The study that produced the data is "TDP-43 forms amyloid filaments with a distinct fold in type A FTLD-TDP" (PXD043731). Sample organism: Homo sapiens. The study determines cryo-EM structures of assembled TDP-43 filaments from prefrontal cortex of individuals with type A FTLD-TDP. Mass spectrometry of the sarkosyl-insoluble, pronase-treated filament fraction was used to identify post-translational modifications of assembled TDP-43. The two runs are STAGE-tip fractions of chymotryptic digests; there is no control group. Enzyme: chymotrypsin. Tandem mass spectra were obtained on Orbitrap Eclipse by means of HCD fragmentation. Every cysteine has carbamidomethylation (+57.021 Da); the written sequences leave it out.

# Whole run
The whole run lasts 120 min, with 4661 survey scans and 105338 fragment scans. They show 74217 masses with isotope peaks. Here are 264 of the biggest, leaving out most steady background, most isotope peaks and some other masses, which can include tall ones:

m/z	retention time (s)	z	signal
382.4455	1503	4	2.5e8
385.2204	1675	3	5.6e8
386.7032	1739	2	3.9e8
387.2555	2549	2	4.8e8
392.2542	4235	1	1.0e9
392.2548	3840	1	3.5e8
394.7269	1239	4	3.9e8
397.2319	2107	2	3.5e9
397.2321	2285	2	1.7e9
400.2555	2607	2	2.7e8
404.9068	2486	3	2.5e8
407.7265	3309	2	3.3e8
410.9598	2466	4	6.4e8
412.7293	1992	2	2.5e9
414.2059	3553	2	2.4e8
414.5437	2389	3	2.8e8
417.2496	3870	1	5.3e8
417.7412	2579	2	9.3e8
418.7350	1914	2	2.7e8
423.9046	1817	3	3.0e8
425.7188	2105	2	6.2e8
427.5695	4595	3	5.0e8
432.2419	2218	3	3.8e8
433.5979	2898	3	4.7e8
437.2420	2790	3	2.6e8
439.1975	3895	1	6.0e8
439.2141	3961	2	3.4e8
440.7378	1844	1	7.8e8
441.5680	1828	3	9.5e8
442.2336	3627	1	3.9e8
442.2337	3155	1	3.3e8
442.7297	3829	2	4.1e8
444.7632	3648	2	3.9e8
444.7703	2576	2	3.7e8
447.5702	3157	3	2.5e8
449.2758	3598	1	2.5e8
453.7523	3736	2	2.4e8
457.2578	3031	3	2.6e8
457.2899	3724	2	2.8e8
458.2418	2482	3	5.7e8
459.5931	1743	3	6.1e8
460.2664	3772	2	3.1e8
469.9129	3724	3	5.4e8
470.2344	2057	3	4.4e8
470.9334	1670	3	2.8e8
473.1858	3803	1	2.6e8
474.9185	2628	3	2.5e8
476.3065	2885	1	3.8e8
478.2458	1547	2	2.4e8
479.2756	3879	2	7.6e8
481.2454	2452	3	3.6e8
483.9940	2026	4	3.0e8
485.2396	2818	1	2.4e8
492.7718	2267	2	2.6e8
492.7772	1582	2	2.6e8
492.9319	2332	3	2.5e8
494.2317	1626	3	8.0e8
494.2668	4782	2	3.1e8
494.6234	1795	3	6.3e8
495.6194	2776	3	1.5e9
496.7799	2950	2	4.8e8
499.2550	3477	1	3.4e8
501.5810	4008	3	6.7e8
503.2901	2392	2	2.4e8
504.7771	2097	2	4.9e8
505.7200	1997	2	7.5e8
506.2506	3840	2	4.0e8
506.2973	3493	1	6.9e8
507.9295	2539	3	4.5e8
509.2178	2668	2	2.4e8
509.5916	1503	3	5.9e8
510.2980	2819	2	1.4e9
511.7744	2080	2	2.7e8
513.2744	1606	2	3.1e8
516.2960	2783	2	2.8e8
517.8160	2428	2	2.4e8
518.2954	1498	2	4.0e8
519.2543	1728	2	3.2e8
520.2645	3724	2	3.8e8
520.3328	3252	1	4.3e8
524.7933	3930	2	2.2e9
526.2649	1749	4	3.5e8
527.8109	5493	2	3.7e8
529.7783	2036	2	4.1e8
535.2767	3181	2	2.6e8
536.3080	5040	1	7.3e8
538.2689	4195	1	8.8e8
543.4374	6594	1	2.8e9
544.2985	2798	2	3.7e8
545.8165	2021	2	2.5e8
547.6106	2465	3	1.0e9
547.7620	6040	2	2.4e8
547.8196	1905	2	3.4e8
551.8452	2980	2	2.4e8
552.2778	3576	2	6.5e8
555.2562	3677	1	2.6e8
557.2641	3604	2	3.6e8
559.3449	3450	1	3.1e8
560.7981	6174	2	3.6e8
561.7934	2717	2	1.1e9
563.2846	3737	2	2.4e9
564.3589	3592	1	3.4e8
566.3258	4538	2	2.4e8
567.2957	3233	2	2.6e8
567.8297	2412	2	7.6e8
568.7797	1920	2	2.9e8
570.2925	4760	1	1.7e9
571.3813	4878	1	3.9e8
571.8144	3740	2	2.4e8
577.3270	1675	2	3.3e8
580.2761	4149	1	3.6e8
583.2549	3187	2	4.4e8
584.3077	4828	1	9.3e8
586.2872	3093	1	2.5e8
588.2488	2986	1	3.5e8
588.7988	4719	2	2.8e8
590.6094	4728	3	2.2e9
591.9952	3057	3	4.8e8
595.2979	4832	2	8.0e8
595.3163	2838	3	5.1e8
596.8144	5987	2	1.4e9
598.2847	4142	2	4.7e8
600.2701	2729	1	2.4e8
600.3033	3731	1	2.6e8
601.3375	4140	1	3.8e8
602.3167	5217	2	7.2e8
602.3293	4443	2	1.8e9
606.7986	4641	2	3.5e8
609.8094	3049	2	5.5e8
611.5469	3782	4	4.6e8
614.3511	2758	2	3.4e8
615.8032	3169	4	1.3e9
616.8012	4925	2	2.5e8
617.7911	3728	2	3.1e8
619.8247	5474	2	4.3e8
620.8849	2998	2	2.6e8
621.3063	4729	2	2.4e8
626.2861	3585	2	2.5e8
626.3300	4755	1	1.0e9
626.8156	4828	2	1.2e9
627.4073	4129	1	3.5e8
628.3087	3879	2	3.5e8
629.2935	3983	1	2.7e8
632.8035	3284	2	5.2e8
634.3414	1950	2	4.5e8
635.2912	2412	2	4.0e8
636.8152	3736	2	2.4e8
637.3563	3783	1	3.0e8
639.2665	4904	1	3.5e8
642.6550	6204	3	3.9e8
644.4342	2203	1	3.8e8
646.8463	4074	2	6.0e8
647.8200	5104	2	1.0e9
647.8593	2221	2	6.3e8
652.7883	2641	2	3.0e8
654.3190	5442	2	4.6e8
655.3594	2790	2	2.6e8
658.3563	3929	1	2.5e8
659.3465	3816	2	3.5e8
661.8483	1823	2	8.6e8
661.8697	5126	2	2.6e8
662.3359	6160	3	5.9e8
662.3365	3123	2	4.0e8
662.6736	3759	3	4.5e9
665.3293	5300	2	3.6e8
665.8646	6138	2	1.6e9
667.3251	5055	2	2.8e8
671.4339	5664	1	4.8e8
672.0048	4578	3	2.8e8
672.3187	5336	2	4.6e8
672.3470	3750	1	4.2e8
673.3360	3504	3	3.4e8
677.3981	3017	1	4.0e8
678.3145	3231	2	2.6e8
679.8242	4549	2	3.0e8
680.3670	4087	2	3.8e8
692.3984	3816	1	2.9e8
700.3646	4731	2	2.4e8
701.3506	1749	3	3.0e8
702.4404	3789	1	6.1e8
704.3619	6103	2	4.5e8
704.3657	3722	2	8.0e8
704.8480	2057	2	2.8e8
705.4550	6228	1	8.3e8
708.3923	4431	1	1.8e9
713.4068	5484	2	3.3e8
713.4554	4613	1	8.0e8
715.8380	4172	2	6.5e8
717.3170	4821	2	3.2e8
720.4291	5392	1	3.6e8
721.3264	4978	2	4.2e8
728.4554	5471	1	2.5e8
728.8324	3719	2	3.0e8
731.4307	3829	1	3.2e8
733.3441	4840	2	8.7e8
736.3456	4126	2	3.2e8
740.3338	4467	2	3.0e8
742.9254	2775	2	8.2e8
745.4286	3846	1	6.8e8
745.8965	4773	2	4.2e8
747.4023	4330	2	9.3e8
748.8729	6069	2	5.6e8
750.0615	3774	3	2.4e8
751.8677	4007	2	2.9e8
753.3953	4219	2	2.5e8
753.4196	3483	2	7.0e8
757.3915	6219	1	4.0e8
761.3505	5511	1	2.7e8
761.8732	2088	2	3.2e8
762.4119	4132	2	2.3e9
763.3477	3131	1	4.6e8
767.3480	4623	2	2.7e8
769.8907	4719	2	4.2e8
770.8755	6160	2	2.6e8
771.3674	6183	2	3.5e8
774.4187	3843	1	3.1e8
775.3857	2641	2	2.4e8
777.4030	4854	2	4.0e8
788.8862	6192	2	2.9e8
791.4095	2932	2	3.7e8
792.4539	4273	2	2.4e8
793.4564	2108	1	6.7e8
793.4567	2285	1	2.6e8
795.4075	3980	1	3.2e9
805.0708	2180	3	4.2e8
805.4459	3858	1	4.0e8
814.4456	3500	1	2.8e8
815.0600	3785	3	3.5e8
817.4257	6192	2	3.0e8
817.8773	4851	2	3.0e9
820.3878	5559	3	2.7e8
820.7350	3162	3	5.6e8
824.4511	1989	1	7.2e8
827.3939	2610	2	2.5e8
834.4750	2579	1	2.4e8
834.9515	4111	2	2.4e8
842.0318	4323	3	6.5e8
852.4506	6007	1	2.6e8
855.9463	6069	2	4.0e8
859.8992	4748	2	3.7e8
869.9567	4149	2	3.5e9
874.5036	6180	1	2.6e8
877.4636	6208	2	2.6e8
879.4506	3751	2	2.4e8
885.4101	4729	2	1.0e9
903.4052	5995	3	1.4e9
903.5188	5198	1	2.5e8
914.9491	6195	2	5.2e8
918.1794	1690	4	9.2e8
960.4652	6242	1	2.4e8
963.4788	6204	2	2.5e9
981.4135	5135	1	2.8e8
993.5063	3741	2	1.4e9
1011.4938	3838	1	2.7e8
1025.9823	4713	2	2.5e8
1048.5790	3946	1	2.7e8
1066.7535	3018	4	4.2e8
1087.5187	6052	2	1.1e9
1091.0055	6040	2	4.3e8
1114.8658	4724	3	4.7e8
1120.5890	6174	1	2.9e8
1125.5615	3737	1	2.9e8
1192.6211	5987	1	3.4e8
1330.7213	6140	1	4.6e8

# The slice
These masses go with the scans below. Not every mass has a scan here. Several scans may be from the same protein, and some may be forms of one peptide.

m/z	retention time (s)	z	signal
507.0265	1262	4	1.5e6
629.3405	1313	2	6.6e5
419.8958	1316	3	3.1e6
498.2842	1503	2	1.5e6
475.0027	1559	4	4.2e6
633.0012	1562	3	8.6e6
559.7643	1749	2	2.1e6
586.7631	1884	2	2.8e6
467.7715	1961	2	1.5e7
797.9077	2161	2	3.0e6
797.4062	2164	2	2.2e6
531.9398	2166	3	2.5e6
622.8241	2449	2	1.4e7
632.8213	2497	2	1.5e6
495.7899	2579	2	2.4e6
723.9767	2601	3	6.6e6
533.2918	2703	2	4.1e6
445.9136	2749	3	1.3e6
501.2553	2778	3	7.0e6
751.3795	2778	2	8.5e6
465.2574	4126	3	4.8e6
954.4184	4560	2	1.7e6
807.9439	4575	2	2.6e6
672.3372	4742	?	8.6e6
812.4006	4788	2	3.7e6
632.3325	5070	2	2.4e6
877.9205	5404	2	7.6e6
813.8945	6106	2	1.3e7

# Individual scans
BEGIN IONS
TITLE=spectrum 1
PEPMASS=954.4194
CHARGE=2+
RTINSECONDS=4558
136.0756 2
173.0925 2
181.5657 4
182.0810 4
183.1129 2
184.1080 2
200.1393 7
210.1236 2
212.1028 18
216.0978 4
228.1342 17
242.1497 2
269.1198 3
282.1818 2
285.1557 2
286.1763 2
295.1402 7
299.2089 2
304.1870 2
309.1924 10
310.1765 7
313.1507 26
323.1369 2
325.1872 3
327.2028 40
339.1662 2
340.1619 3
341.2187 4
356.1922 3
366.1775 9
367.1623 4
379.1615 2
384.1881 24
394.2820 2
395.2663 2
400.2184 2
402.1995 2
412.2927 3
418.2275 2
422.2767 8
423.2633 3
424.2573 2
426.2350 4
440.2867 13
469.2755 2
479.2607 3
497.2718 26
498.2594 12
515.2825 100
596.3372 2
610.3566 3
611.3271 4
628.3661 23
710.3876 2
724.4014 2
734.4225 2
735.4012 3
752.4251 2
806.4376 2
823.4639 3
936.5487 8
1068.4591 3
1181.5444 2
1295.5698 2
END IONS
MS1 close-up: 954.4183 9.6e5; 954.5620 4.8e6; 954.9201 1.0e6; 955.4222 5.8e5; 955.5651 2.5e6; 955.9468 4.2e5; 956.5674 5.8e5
Putative IDs:
1. KYGDINFDDLNSEQSY, fairly confident, 90%
Source protein: Retinol dehydrogenase 14 (RDH14, Q9HBH5)
Fragment annotation: 136.0756 [imm. Y]; 182.0810 [y1]; 379.1615 [y3-H2O]; 1068.4591 [b9]; 1181.5444 [b10]; 1295.5698 [b11]

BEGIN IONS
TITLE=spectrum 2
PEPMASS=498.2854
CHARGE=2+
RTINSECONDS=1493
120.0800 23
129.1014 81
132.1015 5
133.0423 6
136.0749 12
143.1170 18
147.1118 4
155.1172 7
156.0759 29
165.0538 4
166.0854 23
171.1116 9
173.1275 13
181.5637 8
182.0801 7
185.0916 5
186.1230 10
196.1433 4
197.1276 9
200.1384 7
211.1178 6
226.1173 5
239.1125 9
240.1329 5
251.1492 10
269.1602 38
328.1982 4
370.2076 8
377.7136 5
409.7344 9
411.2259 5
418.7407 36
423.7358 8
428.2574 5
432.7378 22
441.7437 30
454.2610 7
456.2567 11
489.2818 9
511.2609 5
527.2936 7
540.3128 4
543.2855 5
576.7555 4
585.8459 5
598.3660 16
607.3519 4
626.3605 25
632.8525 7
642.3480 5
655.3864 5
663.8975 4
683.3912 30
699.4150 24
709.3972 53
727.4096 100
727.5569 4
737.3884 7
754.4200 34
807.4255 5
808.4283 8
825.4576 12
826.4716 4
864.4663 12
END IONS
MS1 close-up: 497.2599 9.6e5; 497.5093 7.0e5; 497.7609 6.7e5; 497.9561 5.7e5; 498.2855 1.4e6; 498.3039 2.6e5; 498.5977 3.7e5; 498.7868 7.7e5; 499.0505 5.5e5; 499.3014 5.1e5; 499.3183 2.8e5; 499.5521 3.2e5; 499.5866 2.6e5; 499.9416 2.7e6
Putative IDs:
1. AVERAVTHL, confident, 99%
Source protein: Heterogeneous nuclear ribonucleoprotein L-like (HNRNPLL, Q8WVV9)
Fragment annotation: 132.1015 [y1]; 143.1170 [a2]; 171.1116 [b2]; 251.1492 [y2-H2O]; 269.1602 [y2]; 370.2076 [y3]; 423.7358 [b8-H2O(2+)]; 428.2574 [a4]; 432.7378 [b8(2+)]; 456.2567 [b4]; 489.2818 [precursor-H2O(2+)]; 527.2936 [b5]; 540.3128 [y5]; 598.3660 [a6]; 626.3605 [b6]; 699.4150 [a7]; 709.3972 [b7-H2O]; 727.4096 [b7]; 808.4283 [y7-NH3]; 825.4576 [y7]; 864.4663 [b8]

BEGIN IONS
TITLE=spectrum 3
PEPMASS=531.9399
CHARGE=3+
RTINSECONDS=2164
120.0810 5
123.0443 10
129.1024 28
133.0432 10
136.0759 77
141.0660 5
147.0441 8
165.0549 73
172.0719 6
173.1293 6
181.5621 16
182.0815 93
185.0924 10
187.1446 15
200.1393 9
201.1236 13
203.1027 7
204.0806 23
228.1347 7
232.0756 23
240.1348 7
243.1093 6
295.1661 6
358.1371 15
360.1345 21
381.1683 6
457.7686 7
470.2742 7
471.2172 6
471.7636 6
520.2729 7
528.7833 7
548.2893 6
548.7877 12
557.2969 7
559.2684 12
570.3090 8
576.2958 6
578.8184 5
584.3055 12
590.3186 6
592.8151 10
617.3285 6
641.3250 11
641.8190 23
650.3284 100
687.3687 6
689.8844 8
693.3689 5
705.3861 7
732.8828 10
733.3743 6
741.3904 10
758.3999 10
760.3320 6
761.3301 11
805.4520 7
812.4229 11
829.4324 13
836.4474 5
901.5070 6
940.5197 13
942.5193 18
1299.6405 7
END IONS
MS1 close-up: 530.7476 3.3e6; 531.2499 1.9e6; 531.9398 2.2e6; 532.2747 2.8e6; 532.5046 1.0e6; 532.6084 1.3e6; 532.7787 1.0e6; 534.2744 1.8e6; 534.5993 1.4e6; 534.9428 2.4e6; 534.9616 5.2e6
Putative IDs:
1. CAQKAKAALNGADIY, confident, 99%
Source protein: Heterogeneous nuclear ribonucleoprotein L-like (HNRNPLL, Q8WVV9)
Fragment annotation: 133.0432 [a1]; 136.0759 [imm. Y]; 172.0719 [internal NG]; 182.0815 [y1]; 200.1393 [internal KA]; 204.0806 [a2]; 228.1347 [internal LN]; 232.0756 [b2]; 243.1093 [internal NGA]; 295.1661 [y2]; 358.1371 [internal NGAD]; 360.1345 [b3]; 471.7636 [b9(2+)]; 520.2729 [b10-NH3(2+)]; 528.7833 [b10(2+)]; 548.2893 [b11-H2O(2+)]; 548.7877 [b11-NH3(2+)]; 557.2969 [b11(2+)]; 559.2684 [b5]; 584.3055 [b12-NH3(2+)]; 592.8151 [b12(2+)]; 641.3250 [b13-H2O(2+)]; 641.8190 [b13-NH3(2+)]; 650.3284 [b13(2+)]; 687.3687 [b6]; 758.3999 [b7]; 829.4324 [b8]; 942.5193 [b9]; 1299.6405 [b13]

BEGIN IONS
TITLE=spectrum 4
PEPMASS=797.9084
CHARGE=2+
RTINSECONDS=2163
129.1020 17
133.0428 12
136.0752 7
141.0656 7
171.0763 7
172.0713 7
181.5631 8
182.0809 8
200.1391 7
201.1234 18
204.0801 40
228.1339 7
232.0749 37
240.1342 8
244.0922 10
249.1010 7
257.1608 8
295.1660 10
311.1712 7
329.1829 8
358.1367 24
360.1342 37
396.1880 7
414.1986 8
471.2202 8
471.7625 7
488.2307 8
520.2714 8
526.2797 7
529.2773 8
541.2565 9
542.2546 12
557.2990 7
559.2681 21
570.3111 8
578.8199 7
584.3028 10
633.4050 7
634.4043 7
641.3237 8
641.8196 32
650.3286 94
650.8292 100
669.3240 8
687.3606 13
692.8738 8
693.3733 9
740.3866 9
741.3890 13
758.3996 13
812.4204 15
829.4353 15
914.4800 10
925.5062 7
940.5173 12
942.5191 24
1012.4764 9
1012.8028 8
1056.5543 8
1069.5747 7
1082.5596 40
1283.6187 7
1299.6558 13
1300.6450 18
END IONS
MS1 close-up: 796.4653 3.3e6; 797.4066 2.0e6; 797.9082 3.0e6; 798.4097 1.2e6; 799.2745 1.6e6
Putative IDs:
1. CAQKAKAALNGADIY picked at isotope +1, confident, 99%
Source protein: Heterogeneous nuclear ribonucleoprotein L-like (HNRNPLL, Q8WVV9)
Fragment annotation: 133.0428 [a1]; 136.0752 [imm. Y]; 172.0713 [internal NG]; 182.0809 [y1]; 200.1391 [internal KA]; 204.0801 [a2]; 228.1339 [internal LN]; 232.0749 [b2]; 244.0922 [internal GAD]; 257.1608 [internal QK]; 295.1660 [y2]; 358.1367 [internal NGAD]; 360.1342 [b3]; 471.7625 [b9(2+)]; 488.2307 [b4]; 520.2714 [b10-NH3(2+)]; 541.2565 [b5-H2O]; 542.2546 [b5-H2O iso1]; 557.2990 [b11(2+)]; 559.2681 [b5]; 584.3028 [b12-NH3(2+)]; 641.3237 [b13-H2O(2+)]; 641.8196 [b13-NH3(2+)]; 650.3286 [b13(2+)]; 650.8292 [b13(2+) iso1]; 687.3606 [b6]; 740.3866 [b7-H2O]; 741.3890 [b7-H2O iso1]; 758.3996 [b7]; 812.4204 [b8-NH3]; 829.4353 [b8]; 925.5062 [b9-NH3]; 942.5191 [b9]; 1056.5543 [b10]; 1299.6558 [b13]

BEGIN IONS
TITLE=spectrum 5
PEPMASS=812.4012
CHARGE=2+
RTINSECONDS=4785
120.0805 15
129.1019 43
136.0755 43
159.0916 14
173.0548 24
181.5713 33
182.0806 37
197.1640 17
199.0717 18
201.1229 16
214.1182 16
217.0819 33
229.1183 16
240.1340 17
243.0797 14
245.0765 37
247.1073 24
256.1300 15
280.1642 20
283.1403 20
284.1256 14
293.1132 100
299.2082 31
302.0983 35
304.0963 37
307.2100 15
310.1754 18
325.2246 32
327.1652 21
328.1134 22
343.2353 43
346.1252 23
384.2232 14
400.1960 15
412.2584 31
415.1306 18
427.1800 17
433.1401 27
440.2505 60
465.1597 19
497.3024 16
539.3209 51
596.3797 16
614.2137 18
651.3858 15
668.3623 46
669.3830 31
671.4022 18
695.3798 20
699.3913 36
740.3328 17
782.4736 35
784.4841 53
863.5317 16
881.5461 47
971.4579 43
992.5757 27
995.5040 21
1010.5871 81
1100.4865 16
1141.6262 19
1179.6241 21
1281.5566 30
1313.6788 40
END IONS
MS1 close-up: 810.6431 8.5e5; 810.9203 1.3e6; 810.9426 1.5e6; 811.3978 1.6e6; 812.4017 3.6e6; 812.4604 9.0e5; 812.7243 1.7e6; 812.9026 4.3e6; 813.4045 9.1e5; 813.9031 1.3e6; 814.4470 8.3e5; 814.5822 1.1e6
Putative IDs:
1. KTIPGTALVEMGDEY, confident, 99%
Source protein: Heterogeneous nuclear ribonucleoprotein L-like (HNRNPLL, Q8WVV9)
Fragment annotation: 136.0755 [imm. Y]; 182.0806 [y1]; 256.1300 [internal PGT]; 293.1132 [y2-H2O]; 302.0983 [internal GDE]; 304.0963 [internal MGD]; 325.2246 [b3-H2O]; 327.1652 [internal PGTA]; 343.2353 [b3]; 433.1401 [internal EMGD]; 440.2505 [internal PGTAL]; 465.1597 [y4-H2O]; 497.3024 [b5]; 539.3209 [internal PGTALV]; 614.2137 [y5]; 651.3858 [b7-H2O]; 669.3830 [b7]; 782.4736 [b8]; 863.5317 [b9-H2O]; 881.5461 [b9]; 992.5757 [b10-H2O]; 1010.5871 [b10]; 1141.6262 [b11]; 1281.5566 [y12]; 1313.6788 [b13]

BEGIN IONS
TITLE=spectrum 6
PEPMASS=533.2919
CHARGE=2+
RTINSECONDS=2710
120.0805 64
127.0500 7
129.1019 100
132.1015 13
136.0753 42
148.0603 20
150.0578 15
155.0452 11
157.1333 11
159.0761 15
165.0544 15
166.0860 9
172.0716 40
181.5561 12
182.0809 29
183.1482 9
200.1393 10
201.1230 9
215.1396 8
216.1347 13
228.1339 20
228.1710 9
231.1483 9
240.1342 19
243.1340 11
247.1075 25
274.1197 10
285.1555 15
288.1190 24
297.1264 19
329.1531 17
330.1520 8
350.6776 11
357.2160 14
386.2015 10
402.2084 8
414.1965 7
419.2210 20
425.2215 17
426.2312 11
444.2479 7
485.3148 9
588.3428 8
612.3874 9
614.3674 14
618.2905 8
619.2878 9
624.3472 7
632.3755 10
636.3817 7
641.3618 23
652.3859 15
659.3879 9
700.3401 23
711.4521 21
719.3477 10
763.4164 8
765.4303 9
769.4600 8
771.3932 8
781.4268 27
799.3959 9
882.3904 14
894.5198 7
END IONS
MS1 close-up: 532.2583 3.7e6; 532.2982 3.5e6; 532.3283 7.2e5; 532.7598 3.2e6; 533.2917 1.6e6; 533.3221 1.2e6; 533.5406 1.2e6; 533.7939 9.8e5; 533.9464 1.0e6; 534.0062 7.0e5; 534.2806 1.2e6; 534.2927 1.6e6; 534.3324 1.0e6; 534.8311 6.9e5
Putative IDs:
1. GNIEKVKFM, confident, 99%
Source protein: Heterogeneous nuclear ribonucleoprotein L-like (HNRNPLL, Q8WVV9)
Fragment annotation: 120.0805 [imm. F]; 150.0578 [y1]; 155.0452 [b2-NH3]; 172.0716 [b2]; 285.1555 [b3]; 297.1264 [y2]; 357.2160 [internal EKV]; 386.2015 [a4]; 414.1965 [b4]; 425.2215 [y3]; 641.3618 [b6]; 652.3859 [y5]; 763.4164 [y6-H2O]; 769.4600 [b7]; 781.4268 [y6]; 894.5198 [y7]

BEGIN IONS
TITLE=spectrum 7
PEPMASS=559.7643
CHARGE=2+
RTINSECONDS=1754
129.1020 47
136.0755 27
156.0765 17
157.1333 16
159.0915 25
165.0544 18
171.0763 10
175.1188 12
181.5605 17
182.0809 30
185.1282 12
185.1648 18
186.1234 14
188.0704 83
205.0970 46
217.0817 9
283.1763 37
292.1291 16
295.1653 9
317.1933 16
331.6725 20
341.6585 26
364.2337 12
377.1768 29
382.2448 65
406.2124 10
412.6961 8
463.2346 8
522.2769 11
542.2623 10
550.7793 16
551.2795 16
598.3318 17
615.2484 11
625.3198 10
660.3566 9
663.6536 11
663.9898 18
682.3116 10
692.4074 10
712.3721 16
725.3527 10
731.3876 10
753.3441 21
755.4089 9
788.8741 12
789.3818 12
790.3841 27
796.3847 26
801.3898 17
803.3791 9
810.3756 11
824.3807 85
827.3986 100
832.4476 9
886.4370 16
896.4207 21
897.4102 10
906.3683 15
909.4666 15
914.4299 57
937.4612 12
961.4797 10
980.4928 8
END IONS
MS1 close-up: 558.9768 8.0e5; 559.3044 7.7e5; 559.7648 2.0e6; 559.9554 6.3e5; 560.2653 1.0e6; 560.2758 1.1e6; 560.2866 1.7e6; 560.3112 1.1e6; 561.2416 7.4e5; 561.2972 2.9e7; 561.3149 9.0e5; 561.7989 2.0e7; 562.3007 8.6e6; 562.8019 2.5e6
Putative IDs:
1. VIRNDNDSW, confident, 99%
Source protein: Heterogeneous nuclear ribonucleoprotein L-like (HNRNPLL, Q8WVV9)
Fragment annotation: 159.0915 [imm. W]; 185.1648 [a2]; 205.0970 [y1]; 292.1291 [y2]; 598.3318 [b5]; 712.3721 [b6]; 810.3756 [b7-NH3]; 827.3986 [b7]; 886.4370 [a8]; 896.4207 [b8-H2O]; 897.4102 [b8-NH3]; 906.3683 [y7]; 914.4299 [b8]

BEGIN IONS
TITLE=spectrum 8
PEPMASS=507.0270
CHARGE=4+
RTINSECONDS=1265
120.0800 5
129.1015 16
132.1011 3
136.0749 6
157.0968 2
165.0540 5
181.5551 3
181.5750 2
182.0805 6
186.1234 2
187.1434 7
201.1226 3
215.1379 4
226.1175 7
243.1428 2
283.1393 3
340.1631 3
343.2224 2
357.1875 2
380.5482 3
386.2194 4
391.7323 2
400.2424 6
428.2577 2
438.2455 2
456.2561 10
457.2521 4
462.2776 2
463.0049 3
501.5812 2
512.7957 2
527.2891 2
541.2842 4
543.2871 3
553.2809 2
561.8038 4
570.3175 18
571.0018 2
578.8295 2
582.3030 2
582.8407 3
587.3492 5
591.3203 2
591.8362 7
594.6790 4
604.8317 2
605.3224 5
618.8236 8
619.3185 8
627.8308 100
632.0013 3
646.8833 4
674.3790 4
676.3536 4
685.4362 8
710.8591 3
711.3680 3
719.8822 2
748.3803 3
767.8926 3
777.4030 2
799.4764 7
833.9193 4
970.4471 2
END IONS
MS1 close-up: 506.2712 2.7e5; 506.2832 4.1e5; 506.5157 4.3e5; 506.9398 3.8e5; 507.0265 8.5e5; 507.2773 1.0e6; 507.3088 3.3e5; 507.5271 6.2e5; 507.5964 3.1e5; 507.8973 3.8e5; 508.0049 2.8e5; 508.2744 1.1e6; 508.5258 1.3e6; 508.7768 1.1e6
Putative IDs:
1. KRITRPGNTDDPSGGNKVL, confident, 99%
Source protein: Heterogeneous nuclear ribonucleoprotein L-like (HNRNPLL, Q8WVV9)
Fragment annotation: 132.1011 [y1]; 187.1434 [internal IT-CO]; 215.1379 [internal IT]; 243.1428 [internal NK]; 357.1875 [internal GGNK]; 380.5482 [b10(3+)]; 386.2194 [y8(2+)]; 462.2776 [b8(2+)]; 512.7957 [b9(2+)]; 561.8038 [b10-NH3(2+)]; 570.3175 [b10(2+)]; 587.3492 [y6]; 618.8236 [b11-H2O(2+)]; 619.3185 [b11-NH3(2+)]; 627.8308 [b11(2+)]; 632.0013 [b18(3+)]; 674.3790 [y7]; 676.3536 [b12(2+)]; 710.8591 [b13-H2O(2+)]; 711.3680 [b13-NH3(2+)]; 719.8822 [b13(2+)]; 748.3803 [b14(2+)]; 767.8926 [b15-H2O(2+)]; 833.9193 [b16(2+)]

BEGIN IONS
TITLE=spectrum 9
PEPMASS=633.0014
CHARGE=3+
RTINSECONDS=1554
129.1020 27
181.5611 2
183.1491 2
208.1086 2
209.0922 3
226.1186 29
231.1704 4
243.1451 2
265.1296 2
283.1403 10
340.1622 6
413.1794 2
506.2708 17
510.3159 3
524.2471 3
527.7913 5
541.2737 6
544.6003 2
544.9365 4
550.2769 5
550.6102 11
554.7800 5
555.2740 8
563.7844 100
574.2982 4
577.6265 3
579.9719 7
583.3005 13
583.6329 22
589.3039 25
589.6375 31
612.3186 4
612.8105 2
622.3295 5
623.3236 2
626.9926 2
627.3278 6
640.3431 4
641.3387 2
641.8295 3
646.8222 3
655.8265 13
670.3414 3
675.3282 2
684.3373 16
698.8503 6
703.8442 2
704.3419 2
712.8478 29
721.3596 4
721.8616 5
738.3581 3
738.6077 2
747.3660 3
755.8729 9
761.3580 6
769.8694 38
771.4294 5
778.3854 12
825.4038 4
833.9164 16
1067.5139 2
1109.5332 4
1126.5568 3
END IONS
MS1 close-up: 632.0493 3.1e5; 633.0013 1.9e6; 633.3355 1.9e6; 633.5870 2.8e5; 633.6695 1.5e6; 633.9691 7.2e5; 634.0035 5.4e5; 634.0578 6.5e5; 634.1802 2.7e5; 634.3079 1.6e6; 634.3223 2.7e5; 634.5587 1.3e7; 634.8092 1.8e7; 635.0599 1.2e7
Against scan 8, this peptide measures about 128.10 Da lighter. Moved by the same mass, divided by the ion's charge: scan 8's b10(2+) to 506.2708 (b9(2+) here), b11(2+) to 563.7844 (b10(2+) here), b13(2+) to 655.8265 (b12(2+) here), b14(2+) to 684.3373 (b13(2+) here), b16(2+) to 769.8694 (b15(2+) here).
Putative IDs:
1. RITRPGNTDDPSGGNKVL, fairly confident, 90%
Source protein: Heterogeneous nuclear ribonucleoprotein L-like (HNRNPLL, Q8WVV9)
Fragment annotation: 231.1704 [y2]; 243.1451 [internal NK]; 413.1794 [internal PSGGN]; 506.2708 [b9(2+)]; 510.3159 [b4-NH3]; 541.2737 [internal PSGGNK]; 554.7800 [b10-H2O(2+)]; 555.2740 [b10-NH3(2+)]; 563.7844 [b10(2+)]; 626.9926 [precursor-H2O(3+)]; 627.3278 [precursor-NH3(3+)]; 646.8222 [b12-H2O(2+)]; 655.8265 [b12(2+)]; 675.3282 [b13-H2O(2+)]; 684.3373 [b13(2+)]; 703.8442 [b14-H2O(2+)]; 704.3419 [b14-H2O(2+) iso1]; 712.8478 [b14(2+)]; 761.3580 [b15-NH3(2+)]; 769.8694 [b15(2+)]; 771.4294 [y8]; 825.4038 [b16-NH3(2+)]; 833.9164 [b16(2+)]; 1109.5332 [b10-NH3]; 1126.5568 [b10]

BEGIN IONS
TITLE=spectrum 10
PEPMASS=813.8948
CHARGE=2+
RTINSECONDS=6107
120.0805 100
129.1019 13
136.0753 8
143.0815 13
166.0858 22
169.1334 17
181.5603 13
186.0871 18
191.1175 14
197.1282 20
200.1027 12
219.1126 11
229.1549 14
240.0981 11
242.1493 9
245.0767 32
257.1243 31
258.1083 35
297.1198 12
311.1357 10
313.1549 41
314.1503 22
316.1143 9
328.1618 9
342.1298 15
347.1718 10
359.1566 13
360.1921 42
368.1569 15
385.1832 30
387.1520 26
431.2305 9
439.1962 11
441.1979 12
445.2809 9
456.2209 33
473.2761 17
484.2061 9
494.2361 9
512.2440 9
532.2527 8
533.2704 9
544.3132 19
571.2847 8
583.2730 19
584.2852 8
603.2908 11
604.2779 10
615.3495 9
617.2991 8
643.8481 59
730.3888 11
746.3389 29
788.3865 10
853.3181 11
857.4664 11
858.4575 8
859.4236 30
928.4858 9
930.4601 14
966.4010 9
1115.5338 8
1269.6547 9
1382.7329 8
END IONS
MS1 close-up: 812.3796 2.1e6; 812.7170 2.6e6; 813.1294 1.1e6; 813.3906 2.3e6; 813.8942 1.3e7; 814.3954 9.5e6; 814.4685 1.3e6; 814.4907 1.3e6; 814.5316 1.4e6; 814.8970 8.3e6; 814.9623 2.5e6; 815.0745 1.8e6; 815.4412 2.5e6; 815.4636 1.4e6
Putative IDs:
1. AADEPVYIAGQQAFF, confident, 99%
Source protein: Heterogeneous nuclear ribonucleoprotein L-like (HNRNPLL, Q8WVV9)
Fragment annotation: 120.0805 [imm. F]; 136.0753 [imm. Y]; 143.0815 [b2]; 166.0858 [y1]; 240.0981 [b3-H2O]; 242.1493 [internal IAG]; 257.1243 [internal AGQ]; 258.1083 [b3]; 313.1549 [y2]; 316.1143 [internal ADE]; 328.1618 [internal QQA]; 342.1298 [internal DEP]; 347.1718 [internal QAF]; 359.1566 [a4]; 360.1921 [internal PVY]; 385.1832 [internal AGQQ]; 387.1520 [b4]; 441.1979 [internal DEPV]; 473.2761 [internal PVYI]; 484.2061 [b5]; 512.2440 [y4]; 544.3132 [internal PVYIA]; 583.2730 [b6]; 746.3389 [b7]; 859.4236 [b8]; 930.4601 [b9]; 1115.5338 [b11]

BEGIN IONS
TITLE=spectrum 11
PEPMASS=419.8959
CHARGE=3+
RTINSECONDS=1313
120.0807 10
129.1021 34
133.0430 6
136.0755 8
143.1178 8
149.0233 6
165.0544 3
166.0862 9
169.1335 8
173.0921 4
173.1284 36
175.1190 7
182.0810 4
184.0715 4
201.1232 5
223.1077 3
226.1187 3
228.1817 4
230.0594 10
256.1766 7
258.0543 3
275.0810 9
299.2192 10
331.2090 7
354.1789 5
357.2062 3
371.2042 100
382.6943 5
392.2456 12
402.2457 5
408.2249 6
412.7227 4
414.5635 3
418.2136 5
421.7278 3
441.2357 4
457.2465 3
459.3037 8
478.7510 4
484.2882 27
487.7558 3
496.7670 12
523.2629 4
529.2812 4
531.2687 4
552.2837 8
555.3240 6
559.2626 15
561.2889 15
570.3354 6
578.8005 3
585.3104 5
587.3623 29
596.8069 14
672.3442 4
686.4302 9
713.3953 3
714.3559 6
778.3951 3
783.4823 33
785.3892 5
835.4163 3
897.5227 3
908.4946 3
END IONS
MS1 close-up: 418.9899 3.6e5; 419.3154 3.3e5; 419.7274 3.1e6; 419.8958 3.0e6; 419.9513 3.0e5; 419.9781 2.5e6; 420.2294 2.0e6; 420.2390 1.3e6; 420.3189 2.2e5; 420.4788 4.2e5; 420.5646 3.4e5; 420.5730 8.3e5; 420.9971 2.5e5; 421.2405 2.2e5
Putative IDs:
1. TVCNPVGKVQR, confident, 99%
Source protein: Heterogeneous nuclear ribonucleoprotein L-like (HNRNPLL, Q8WVV9)
Fragment annotation: 133.0430 [imm. C(cam)]; 173.1284 [a2]; 175.1190 [y1]; 201.1232 [b2]; 392.2456 [y7(2+)]; 402.2457 [y3]; 529.2812 [y9(2+)]; 570.3354 [y5-NH3]; 587.3623 [y5]; 686.4302 [y6]; 783.4823 [y7]; 897.5227 [y8]

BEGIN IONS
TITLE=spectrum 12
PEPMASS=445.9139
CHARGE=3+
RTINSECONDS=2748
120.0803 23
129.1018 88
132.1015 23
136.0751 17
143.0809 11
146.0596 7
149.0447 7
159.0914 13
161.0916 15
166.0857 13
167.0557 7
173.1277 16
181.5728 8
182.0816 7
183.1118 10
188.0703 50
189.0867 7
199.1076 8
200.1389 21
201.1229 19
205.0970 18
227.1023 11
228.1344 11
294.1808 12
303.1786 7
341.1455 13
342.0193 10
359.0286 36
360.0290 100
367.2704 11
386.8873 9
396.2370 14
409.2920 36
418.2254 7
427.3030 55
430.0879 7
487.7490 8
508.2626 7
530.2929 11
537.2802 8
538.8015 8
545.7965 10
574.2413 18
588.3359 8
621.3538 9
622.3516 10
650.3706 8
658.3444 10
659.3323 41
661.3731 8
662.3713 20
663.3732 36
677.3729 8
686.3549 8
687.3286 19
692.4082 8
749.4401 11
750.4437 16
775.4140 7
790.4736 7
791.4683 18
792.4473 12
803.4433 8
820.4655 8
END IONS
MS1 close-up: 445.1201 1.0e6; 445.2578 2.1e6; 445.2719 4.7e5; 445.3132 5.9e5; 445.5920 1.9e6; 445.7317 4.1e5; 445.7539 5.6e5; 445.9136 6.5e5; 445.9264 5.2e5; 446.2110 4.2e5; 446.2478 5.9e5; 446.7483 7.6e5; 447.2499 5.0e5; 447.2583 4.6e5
Putative IDs:
1. STVDIQKNGVKF, fairly confident, 90%
Source protein: DNA mismatch repair protein Msh2 (MSH2, P43246)
Fragment annotation: 120.0803 [imm. F]; 161.0916 [a2]; 166.0857 [y1]; 189.0867 [b2]; 294.1808 [y2]; 692.4082 [y6]; 803.4433 [y7-NH3]; 820.4655 [y7]

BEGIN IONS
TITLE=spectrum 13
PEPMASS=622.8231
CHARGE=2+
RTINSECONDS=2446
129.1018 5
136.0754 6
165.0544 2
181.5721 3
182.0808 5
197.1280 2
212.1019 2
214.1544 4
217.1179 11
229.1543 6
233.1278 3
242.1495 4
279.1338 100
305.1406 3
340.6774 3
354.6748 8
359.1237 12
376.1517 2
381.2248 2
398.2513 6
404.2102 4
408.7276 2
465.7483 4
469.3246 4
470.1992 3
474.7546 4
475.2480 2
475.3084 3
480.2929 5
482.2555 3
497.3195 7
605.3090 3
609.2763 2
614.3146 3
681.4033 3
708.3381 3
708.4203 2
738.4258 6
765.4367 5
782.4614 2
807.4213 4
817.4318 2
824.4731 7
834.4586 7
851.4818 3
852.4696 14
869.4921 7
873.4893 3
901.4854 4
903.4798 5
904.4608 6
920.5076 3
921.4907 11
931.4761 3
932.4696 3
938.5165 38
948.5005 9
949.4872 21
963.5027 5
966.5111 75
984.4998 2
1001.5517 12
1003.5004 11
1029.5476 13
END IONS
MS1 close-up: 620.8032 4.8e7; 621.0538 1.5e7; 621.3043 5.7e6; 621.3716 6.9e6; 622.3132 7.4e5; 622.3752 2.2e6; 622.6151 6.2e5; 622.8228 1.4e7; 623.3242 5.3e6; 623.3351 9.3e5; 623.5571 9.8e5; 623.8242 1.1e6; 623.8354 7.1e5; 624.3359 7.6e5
Putative IDs:
1. QIRVPNGSNPY, confident, 99%
Source protein: Heterogeneous nuclear ribonucleoprotein L-like (HNRNPLL, Q8WVV9)
Fragment annotation: 136.0754 [imm. Y]; 182.0808 [y1]; 197.1280 [internal VP]; 212.1019 [internal PN]; 214.1544 [a2]; 242.1495 [b2]; 279.1338 [y2]; 376.1517 [y3-NH3]; 381.2248 [b3-NH3]; 398.2513 [b3]; 469.3246 [a4]; 470.1992 [internal PNGSN]; 474.7546 [b9-H2O(2+)]; 475.2480 [b9-NH3(2+)]; 480.2929 [b4-NH3]; 497.3195 [b4]; 614.3146 [precursor-NH3(2+)]; 708.4203 [b6]; 765.4367 [b7]; 824.4731 [a8]; 834.4586 [b8-H2O]; 852.4696 [b8]; 938.5165 [a9]; 948.5005 [b9-H2O]; 949.4872 [b9-NH3]; 966.5111 [b9]; 1003.5004 [y9]

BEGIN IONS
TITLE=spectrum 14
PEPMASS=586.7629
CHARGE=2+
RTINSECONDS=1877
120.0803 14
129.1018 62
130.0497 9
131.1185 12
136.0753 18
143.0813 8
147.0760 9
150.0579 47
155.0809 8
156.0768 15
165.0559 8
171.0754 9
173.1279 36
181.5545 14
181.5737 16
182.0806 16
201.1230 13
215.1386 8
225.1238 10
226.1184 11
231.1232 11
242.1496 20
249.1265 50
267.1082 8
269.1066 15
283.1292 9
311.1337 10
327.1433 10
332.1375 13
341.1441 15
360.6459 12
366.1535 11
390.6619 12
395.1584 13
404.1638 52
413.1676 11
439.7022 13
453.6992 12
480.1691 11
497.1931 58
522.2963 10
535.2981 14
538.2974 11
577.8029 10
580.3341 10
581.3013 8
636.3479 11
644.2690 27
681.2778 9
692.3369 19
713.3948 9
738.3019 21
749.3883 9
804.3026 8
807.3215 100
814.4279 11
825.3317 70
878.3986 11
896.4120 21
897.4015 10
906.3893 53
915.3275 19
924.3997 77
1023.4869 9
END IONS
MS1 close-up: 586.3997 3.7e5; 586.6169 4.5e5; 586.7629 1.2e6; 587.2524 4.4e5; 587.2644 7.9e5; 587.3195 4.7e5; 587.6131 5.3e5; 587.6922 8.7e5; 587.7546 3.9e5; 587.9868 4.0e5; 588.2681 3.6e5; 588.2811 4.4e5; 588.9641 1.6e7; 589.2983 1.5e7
Putative IDs:
1. MHGGNPSGSVVM, confident, 99%
Source protein: Heterogeneous nuclear ribonucleoprotein L-like (HNRNPLL, Q8WVV9)
Fragment annotation: 150.0579 [y1]; 249.1265 [y2]; 269.1066 [b2]; 332.1375 [b7-H2O(2+)]; 341.1441 [b7(2+)]; 360.6459 [b8-H2O(2+)]; 366.1535 [internal HGGN]; 404.1638 [b9-H2O(2+)]; 413.1676 [b9(2+)]; 453.6992 [b10-H2O(2+)]; 480.1691 [b5-NH3]; 497.1931 [b5]; 681.2778 [b7]; 738.3019 [b8]; 807.3215 [b9-H2O]; 825.3317 [b9]; 906.3893 [b10-H2O]; 924.3997 [b10]

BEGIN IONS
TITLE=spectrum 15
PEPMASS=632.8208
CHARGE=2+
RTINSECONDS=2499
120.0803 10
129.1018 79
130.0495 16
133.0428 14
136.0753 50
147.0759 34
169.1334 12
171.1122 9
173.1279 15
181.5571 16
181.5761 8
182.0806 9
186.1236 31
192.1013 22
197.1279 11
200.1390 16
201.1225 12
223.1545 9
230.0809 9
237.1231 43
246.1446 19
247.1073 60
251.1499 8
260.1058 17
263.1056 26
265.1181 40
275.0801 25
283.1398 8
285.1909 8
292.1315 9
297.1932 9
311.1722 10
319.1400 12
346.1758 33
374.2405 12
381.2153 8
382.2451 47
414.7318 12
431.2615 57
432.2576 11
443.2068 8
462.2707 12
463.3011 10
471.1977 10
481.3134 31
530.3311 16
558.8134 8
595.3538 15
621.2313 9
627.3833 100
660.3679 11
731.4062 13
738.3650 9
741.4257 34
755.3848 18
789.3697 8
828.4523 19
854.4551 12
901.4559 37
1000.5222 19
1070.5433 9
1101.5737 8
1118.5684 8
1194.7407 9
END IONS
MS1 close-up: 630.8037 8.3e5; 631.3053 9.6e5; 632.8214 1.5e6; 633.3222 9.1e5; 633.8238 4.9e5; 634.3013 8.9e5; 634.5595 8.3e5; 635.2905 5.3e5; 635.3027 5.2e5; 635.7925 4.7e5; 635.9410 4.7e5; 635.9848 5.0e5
Putative IDs:
1. YTVCNPVGKVQ, confident, 99%
Source protein: Heterogeneous nuclear ribonucleoprotein L-like (HNRNPLL, Q8WVV9)
Fragment annotation: 130.0495 [y1-NH3]; 133.0428 [imm. C(cam)]; 136.0753 [imm. Y]; 147.0759 [y1]; 169.1334 [internal PV-CO]; 173.1279 [internal TV-CO]; 186.1236 [internal GK]; 197.1279 [internal PV]; 201.1225 [internal TV]; 237.1231 [a2]; 246.1446 [y2]; 247.1073 [b2-H2O]; 260.1058 [internal VC]; 265.1181 [b2]; 275.0801 [internal CN]; 285.1909 [internal VGK]; 311.1722 [internal NPV]; 346.1758 [b3-H2O]; 374.2405 [y3]; 382.2451 [internal PVGK]; 431.2615 [y4]; 481.3134 [internal PVGKV]; 530.3311 [y5]; 621.2313 [b5-NH3]; 627.3833 [y6]; 741.4257 [y7]; 901.4559 [y8]; 1000.5222 [y9]; 1101.5737 [y10]; 1118.5684 [b10]

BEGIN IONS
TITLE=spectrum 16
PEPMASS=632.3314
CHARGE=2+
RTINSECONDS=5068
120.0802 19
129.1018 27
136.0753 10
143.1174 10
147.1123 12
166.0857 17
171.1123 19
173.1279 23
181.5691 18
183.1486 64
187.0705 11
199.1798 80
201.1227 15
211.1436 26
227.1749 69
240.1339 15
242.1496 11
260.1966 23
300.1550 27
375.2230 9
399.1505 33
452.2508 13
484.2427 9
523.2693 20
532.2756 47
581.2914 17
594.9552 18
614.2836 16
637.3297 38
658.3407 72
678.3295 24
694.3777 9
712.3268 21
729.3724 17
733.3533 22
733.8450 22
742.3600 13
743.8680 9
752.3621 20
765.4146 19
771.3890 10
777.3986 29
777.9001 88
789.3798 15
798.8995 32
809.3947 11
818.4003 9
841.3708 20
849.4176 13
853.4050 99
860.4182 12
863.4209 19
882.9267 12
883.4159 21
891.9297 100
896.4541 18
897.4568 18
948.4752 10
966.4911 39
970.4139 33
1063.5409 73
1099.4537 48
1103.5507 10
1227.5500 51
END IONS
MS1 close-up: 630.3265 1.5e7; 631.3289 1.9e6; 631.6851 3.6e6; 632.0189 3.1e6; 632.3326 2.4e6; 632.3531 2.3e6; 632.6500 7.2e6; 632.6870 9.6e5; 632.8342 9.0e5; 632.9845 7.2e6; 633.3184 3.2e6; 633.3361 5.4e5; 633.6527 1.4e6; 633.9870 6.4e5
Putative IDs:
1. VTPLTDLRSDF, confident, 98%
Source protein: DNA mismatch repair protein Msh2 (MSH2, P43246)
Fragment annotation: 120.0802 [imm. F]; 166.0857 [y1]; 173.1279 [a2]; 201.1227 [b2]; 523.2693 [y9-H2O(2+)]; 532.2756 [y9(2+)]; 637.3297 [y5]; 752.3621 [y6]; 853.4050 [y7]; 948.4752 [y8-H2O]; 966.4911 [y8]; 1063.5409 [y9]
Further peaks fit a co-eluting peptide: LGELQKKEEEMRQMF (3+), giving 171.1123 [b2]; 300.1550 [b3]; 712.3268 [y5]; 841.3708 [y6]; 970.4139 [y7]; 1099.4537 [y8]; 1227.5500 [y9]

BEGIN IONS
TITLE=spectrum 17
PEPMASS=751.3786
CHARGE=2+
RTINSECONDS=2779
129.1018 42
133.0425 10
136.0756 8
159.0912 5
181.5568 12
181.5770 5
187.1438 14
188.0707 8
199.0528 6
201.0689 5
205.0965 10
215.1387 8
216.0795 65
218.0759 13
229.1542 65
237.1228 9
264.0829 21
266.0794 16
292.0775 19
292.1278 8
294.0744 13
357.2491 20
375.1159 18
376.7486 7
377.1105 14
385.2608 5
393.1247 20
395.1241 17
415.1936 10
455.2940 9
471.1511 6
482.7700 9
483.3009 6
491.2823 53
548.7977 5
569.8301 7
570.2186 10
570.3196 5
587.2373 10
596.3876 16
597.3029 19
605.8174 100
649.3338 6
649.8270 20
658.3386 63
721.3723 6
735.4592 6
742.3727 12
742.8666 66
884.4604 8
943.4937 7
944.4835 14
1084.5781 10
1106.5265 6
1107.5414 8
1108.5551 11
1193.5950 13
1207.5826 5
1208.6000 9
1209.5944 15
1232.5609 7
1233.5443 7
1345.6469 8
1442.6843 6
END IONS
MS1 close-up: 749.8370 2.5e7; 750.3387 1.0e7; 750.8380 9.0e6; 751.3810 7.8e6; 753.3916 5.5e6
Putative IDs:
1. RLNVIRNDNDSW, confident, 99%
Source protein: Heterogeneous nuclear ribonucleoprotein L-like (HNRNPLL, Q8WVV9)
Fragment annotation: 159.0912 [imm. W]; 205.0965 [y1]; 292.1278 [y2]; 376.7486 [b6(2+)]; 482.7700 [b8-NH3(2+)]; 483.3009 [b4]; 491.2823 [b8(2+)]; 596.3876 [b5]; 597.3029 [b10-NH3(2+)]; 605.8174 [b10(2+)]; 649.3338 [b11(2+)]; 735.4592 [b6-NH3]; 742.3727 [precursor-H2O(2+)]; 742.8666 [precursor-NH3(2+)]; 1193.5950 [b10-NH3]; 1232.5609 [y10]; 1345.6469 [y11]

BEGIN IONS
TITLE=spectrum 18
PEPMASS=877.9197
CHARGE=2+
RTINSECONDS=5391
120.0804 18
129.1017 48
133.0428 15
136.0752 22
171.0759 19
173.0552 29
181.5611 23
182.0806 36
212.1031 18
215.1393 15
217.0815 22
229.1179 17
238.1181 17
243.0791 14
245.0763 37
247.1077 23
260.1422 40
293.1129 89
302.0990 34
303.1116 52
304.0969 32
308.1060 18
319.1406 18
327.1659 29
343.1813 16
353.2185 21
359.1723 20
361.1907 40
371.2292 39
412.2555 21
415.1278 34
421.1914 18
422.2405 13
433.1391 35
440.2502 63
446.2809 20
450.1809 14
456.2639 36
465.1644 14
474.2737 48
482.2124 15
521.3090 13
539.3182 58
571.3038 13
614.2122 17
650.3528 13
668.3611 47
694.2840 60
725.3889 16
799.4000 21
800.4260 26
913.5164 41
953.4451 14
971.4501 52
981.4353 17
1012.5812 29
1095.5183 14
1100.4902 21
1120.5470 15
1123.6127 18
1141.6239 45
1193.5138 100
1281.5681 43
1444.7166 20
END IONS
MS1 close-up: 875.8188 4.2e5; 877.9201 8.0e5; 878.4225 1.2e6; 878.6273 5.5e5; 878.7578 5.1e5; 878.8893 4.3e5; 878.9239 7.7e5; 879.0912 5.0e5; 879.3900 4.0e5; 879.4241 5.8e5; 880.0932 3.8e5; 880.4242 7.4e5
Relative to scan 5, the neutral mass is about 131.04 Da heavier. Shared peaks include that scan's y1, y5 and y12. Shifted by that mass: scan 5's b3 to 474.2737 (b4 here), b7 to 800.4260 (b8 here), b8 to 913.5164 (b9 here), b9 to 1012.5812 (b10 here), b10 to 1141.6239 (b11 here).
Putative IDs:
1. MKTIPGTALVEMGDEY, confident, 99%
Source protein: Heterogeneous nuclear ribonucleoprotein L-like (HNRNPLL, Q8WVV9)
Fragment annotation: 136.0752 [imm. Y]; 182.0806 [y1]; 260.1422 [b2]; 293.1129 [y2-H2O]; 302.0990 [internal GDE]; 304.0969 [internal MGD]; 327.1659 [internal PGTA]; 343.1813 [b3-H2O]; 361.1907 [b3]; 433.1391 [internal EMGD]; 440.2502 [internal PGTAL]; 446.2809 [a4]; 456.2639 [b4-H2O]; 465.1644 [y4-H2O]; 474.2737 [b4]; 539.3182 [internal PGTALV]; 614.2122 [y5]; 800.4260 [b8]; 913.5164 [b9]; 1012.5812 [b10]; 1123.6127 [b11-H2O]; 1141.6239 [b11]; 1281.5681 [y12]; 1444.7166 [b14]
Further peaks fit a co-eluting peptide: AACFLPDSSLPDYHY (2+), giving 303.1116 [b3]; 319.1406 [y2]; 450.1809 [b4]; 694.2840 [y5]; 981.4353 [y8]; 1193.5138 [y10]

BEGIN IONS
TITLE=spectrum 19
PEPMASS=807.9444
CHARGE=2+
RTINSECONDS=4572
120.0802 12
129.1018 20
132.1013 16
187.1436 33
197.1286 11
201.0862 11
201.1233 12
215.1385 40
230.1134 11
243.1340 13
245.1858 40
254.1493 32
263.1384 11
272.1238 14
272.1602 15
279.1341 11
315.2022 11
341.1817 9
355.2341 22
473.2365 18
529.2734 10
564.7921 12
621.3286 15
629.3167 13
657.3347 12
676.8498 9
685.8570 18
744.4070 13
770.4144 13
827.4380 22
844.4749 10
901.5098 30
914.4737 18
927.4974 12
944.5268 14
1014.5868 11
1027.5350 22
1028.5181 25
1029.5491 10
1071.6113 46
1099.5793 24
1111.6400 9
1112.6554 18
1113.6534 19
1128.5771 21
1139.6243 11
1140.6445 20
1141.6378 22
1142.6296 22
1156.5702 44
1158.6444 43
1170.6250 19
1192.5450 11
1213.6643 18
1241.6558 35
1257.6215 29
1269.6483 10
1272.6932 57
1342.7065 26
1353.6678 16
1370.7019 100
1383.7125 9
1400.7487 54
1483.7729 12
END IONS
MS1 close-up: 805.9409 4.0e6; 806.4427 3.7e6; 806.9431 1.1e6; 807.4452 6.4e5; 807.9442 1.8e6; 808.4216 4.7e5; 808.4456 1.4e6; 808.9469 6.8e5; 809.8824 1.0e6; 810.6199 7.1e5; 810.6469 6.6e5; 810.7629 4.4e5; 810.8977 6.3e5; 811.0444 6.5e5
Putative IDs:
1. ITGANSGLGRATAAELL, confident, 99%
Source protein: Retinol dehydrogenase 14 (RDH14, Q9HBH5)
Fragment annotation: 132.1013 [y1]; 187.1436 [a2]; 197.1286 [b2-H2O]; 201.0862 [internal AE]; 215.1385 [b2]; 230.1134 [internal TGA]; 243.1340 [internal EL]; 245.1858 [y2]; 254.1493 [b3-H2O]; 272.1238 [internal AAE]; 272.1602 [b3]; 621.3286 [b14(2+)]; 676.8498 [b15-H2O(2+)]; 685.8570 [b15(2+)]; 844.4749 [y8]; 901.5098 [y9]; 927.4974 [b10]; 1014.5868 [y10]; 1071.6113 [y11]; 1099.5793 [b12]; 1140.6445 [y12-H2O]; 1141.6378 [y12-H2O iso1]; 1142.6296 [a13]; 1158.6444 [y12]; 1170.6250 [b13]; 1213.6643 [a14]; 1241.6558 [b14]; 1272.6932 [y13]; 1342.7065 [a15]; 1353.6678 [b15-NH3]; 1370.7019 [b15]; 1383.7125 [y15-NH3]; 1400.7487 [y15]; 1483.7729 [b16]

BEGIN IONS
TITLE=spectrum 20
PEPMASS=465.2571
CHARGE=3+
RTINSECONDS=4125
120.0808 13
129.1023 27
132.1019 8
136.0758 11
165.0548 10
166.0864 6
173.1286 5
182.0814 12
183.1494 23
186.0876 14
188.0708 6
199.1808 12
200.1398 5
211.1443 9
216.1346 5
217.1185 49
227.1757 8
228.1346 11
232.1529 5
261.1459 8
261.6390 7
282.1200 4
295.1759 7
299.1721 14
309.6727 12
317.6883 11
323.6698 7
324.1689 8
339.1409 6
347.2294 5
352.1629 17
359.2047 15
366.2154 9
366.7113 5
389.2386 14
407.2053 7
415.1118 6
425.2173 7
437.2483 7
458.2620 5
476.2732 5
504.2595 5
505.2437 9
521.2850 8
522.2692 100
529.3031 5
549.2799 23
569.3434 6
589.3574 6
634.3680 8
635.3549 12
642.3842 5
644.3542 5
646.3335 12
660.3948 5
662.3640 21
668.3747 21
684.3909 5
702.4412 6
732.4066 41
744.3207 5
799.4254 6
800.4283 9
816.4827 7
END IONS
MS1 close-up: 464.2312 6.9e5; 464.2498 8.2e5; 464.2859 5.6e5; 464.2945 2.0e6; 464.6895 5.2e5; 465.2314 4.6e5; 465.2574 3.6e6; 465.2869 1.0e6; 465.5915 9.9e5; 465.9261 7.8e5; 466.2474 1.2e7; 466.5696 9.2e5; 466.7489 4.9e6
Putative IDs:
1. GSHGPLLPLPSRY, confident, 99%
Source protein: Heterogeneous nuclear ribonucleoprotein L-like (HNRNPLL, Q8WVV9)
Fragment annotation: 136.0758 [imm. Y]; 182.0814 [y1]; 261.6390 [y4(2+)]; 282.1200 [b3]; 339.1409 [b4]; 366.7113 [y6(2+)]; 407.2053 [y3-H2O]; 425.2173 [y3]; 476.2732 [b10-H2O(2+)]; 504.2595 [y4-H2O]; 505.2437 [y4-NH3]; 521.2850 [a6]; 522.2692 [y4]; 549.2799 [b6]; 634.3680 [a7]; 635.3549 [y5]; 644.3542 [b7-H2O]; 662.3640 [b7]; 732.4066 [y6]

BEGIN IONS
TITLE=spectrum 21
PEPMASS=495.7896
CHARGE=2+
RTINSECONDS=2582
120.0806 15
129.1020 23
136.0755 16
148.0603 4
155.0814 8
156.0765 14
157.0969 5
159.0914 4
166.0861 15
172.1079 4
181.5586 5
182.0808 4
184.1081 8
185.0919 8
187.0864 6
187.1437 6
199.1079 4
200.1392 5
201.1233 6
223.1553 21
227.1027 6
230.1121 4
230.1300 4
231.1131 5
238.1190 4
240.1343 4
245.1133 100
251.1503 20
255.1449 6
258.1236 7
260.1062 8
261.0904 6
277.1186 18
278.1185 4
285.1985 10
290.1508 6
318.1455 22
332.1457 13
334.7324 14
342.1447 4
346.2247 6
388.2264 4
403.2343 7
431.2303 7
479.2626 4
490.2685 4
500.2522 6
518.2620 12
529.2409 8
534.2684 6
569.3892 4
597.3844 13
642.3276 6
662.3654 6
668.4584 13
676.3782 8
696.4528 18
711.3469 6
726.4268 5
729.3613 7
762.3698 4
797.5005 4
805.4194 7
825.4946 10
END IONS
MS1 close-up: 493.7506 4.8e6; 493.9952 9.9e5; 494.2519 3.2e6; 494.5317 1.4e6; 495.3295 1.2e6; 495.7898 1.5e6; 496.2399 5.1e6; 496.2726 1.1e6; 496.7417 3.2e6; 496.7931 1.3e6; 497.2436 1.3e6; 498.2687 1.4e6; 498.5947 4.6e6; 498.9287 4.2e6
Putative IDs:
1. KRQALVEF, fairly confident, 85%
Source protein: Heterogeneous nuclear ribonucleoprotein L-like (HNRNPLL, Q8WVV9) (or a close relative)
Fragment annotation: 120.0806 [imm. F]; 166.0861 [y1]; 277.1186 [y2-H2O]; 569.3892 [a5]; 597.3844 [b5]; 668.4584 [a6]; 696.4528 [b6]; 797.5005 [a7]; 825.4946 [b7]

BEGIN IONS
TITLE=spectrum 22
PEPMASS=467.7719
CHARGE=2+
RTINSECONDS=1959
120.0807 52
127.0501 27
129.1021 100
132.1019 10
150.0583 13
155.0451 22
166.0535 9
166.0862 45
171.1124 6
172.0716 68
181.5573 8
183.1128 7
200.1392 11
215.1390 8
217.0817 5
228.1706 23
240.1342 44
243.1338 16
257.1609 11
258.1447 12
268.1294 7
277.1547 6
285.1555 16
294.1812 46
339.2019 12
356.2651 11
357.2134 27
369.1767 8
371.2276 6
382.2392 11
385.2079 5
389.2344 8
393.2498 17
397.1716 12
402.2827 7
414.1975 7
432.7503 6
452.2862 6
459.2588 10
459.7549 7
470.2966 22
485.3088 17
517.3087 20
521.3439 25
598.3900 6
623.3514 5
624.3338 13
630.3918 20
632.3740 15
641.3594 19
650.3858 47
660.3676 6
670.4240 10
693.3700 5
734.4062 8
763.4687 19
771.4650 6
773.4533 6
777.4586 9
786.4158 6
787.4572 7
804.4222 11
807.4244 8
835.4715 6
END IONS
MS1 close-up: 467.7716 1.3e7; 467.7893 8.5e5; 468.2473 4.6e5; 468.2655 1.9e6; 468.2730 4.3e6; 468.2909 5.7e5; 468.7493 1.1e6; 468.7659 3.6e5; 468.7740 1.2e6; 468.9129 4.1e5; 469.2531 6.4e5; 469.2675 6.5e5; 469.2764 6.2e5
Compared with scan 6, this peptide measures about 131.04 Da lighter. The peaks in common include scan 6's b2, b3, b4 and b6. Shifted by that mass: scan 6's y2 to 166.0862 (y1 here), y3 to 294.1812 (y2 here), y5 to 521.3439 (y4 here), y6 to 650.3858 (y5 here), y7 to 763.4687 (y6 here).
Putative IDs:
1. GNIEKVKF, confident, 99%
Source protein: Heterogeneous nuclear ribonucleoprotein L-like (HNRNPLL, Q8WVV9)
Fragment annotation: 120.0807 [imm. F]; 155.0451 [b2-NH3]; 166.0862 [y1]; 172.0716 [b2]; 215.1390 [internal IE-CO]; 228.1706 [internal KV]; 240.1342 [internal EK-H2O]; 243.1338 [internal IE]; 257.1609 [a3]; 258.1447 [internal EK]; 268.1294 [b3-NH3]; 277.1547 [y2-NH3]; 285.1555 [b3]; 294.1812 [y2]; 339.2019 [internal EKV-H2O]; 356.2651 [internal KVK]; 357.2134 [internal EKV]; 371.2276 [internal IEK]; 382.2392 [y6(2+)]; 393.2498 [y3]; 397.1716 [b4-NH3]; 414.1975 [b4]; 459.2588 [precursor-NH3(2+)]; 470.2966 [internal IEKV]; 485.3088 [internal EKVK]; 521.3439 [y4]; 623.3514 [b6-H2O]; 624.3338 [b6-NH3]; 632.3740 [y5-H2O]; 641.3594 [b6]; 650.3858 [y5]; 763.4687 [y6]

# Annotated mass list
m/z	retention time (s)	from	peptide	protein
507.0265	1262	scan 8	KRITRPGNTDDPSGGNKVL	HNRNPLL
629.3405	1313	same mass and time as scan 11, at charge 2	TVCNPVGKVQR	HNRNPLL
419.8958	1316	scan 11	TVCNPVGKVQR	HNRNPLL
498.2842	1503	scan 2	AVERAVTHL	HNRNPLL
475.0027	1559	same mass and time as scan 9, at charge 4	RITRPGNTDDPSGGNKVL	HNRNPLL
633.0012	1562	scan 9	RITRPGNTDDPSGGNKVL	HNRNPLL
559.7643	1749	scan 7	VIRNDNDSW	HNRNPLL
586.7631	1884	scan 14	MHGGNPSGSVVM	HNRNPLL
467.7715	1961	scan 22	GNIEKVKF	HNRNPLL
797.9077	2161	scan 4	CAQKAKAALNGADIY picked at isotope +1	HNRNPLL
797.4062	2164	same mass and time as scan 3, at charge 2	CAQKAKAALNGADIY	HNRNPLL
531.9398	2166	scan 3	CAQKAKAALNGADIY	HNRNPLL
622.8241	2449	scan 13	QIRVPNGSNPY	HNRNPLL
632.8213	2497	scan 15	YTVCNPVGKVQ	HNRNPLL
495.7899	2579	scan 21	KRQALVEF	HNRNPLL (or a close relative)
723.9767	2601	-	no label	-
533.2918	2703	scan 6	GNIEKVKFM	HNRNPLL
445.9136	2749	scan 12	STVDIQKNGVKF	MSH2
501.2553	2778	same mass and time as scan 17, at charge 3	RLNVIRNDNDSW	HNRNPLL
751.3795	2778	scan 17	RLNVIRNDNDSW	HNRNPLL
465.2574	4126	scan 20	GSHGPLLPLPSRY	HNRNPLL
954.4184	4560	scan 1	KYGDINFDDLNSEQSY	RDH14
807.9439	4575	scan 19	ITGANSGLGRATAAELL	RDH14
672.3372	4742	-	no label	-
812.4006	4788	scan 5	KTIPGTALVEMGDEY	HNRNPLL
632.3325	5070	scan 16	VTPLTDLRSDF	MSH2
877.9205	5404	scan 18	MKTIPGTALVEMGDEY	HNRNPLL
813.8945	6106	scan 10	AADEPVYIAGQQAFF	HNRNPLL

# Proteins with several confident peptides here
- Scans 1 and 19: 2 peptides of Retinol dehydrogenase 14 (RDH14, Q9HBH5). These scans cover residues 48-64 and 196-211 of its 336 residues.
- Scans 2, 3, 4, 5, 6, 7, 8, 9, 10, 11, 13, 14, 15, 17, 18, 20, 21 and 22: 17 peptides of Heterogeneous nuclear ribonucleoprotein L-like (HNRNPLL, Q8WVV9). These scans cover residues 111-118, 131-145, 151-169, 186-197, 217-231, 246-257, 292-304, 327-338, 360-392 and 520-530 of its 542 residues. 1 of the peptides could also come from a close relative.
- Scans 12 and 16: 2 peptides of DNA mismatch repair protein Msh2 (MSH2, P43246). These scans cover residues 437-447 and 540-551 of its 934 residues.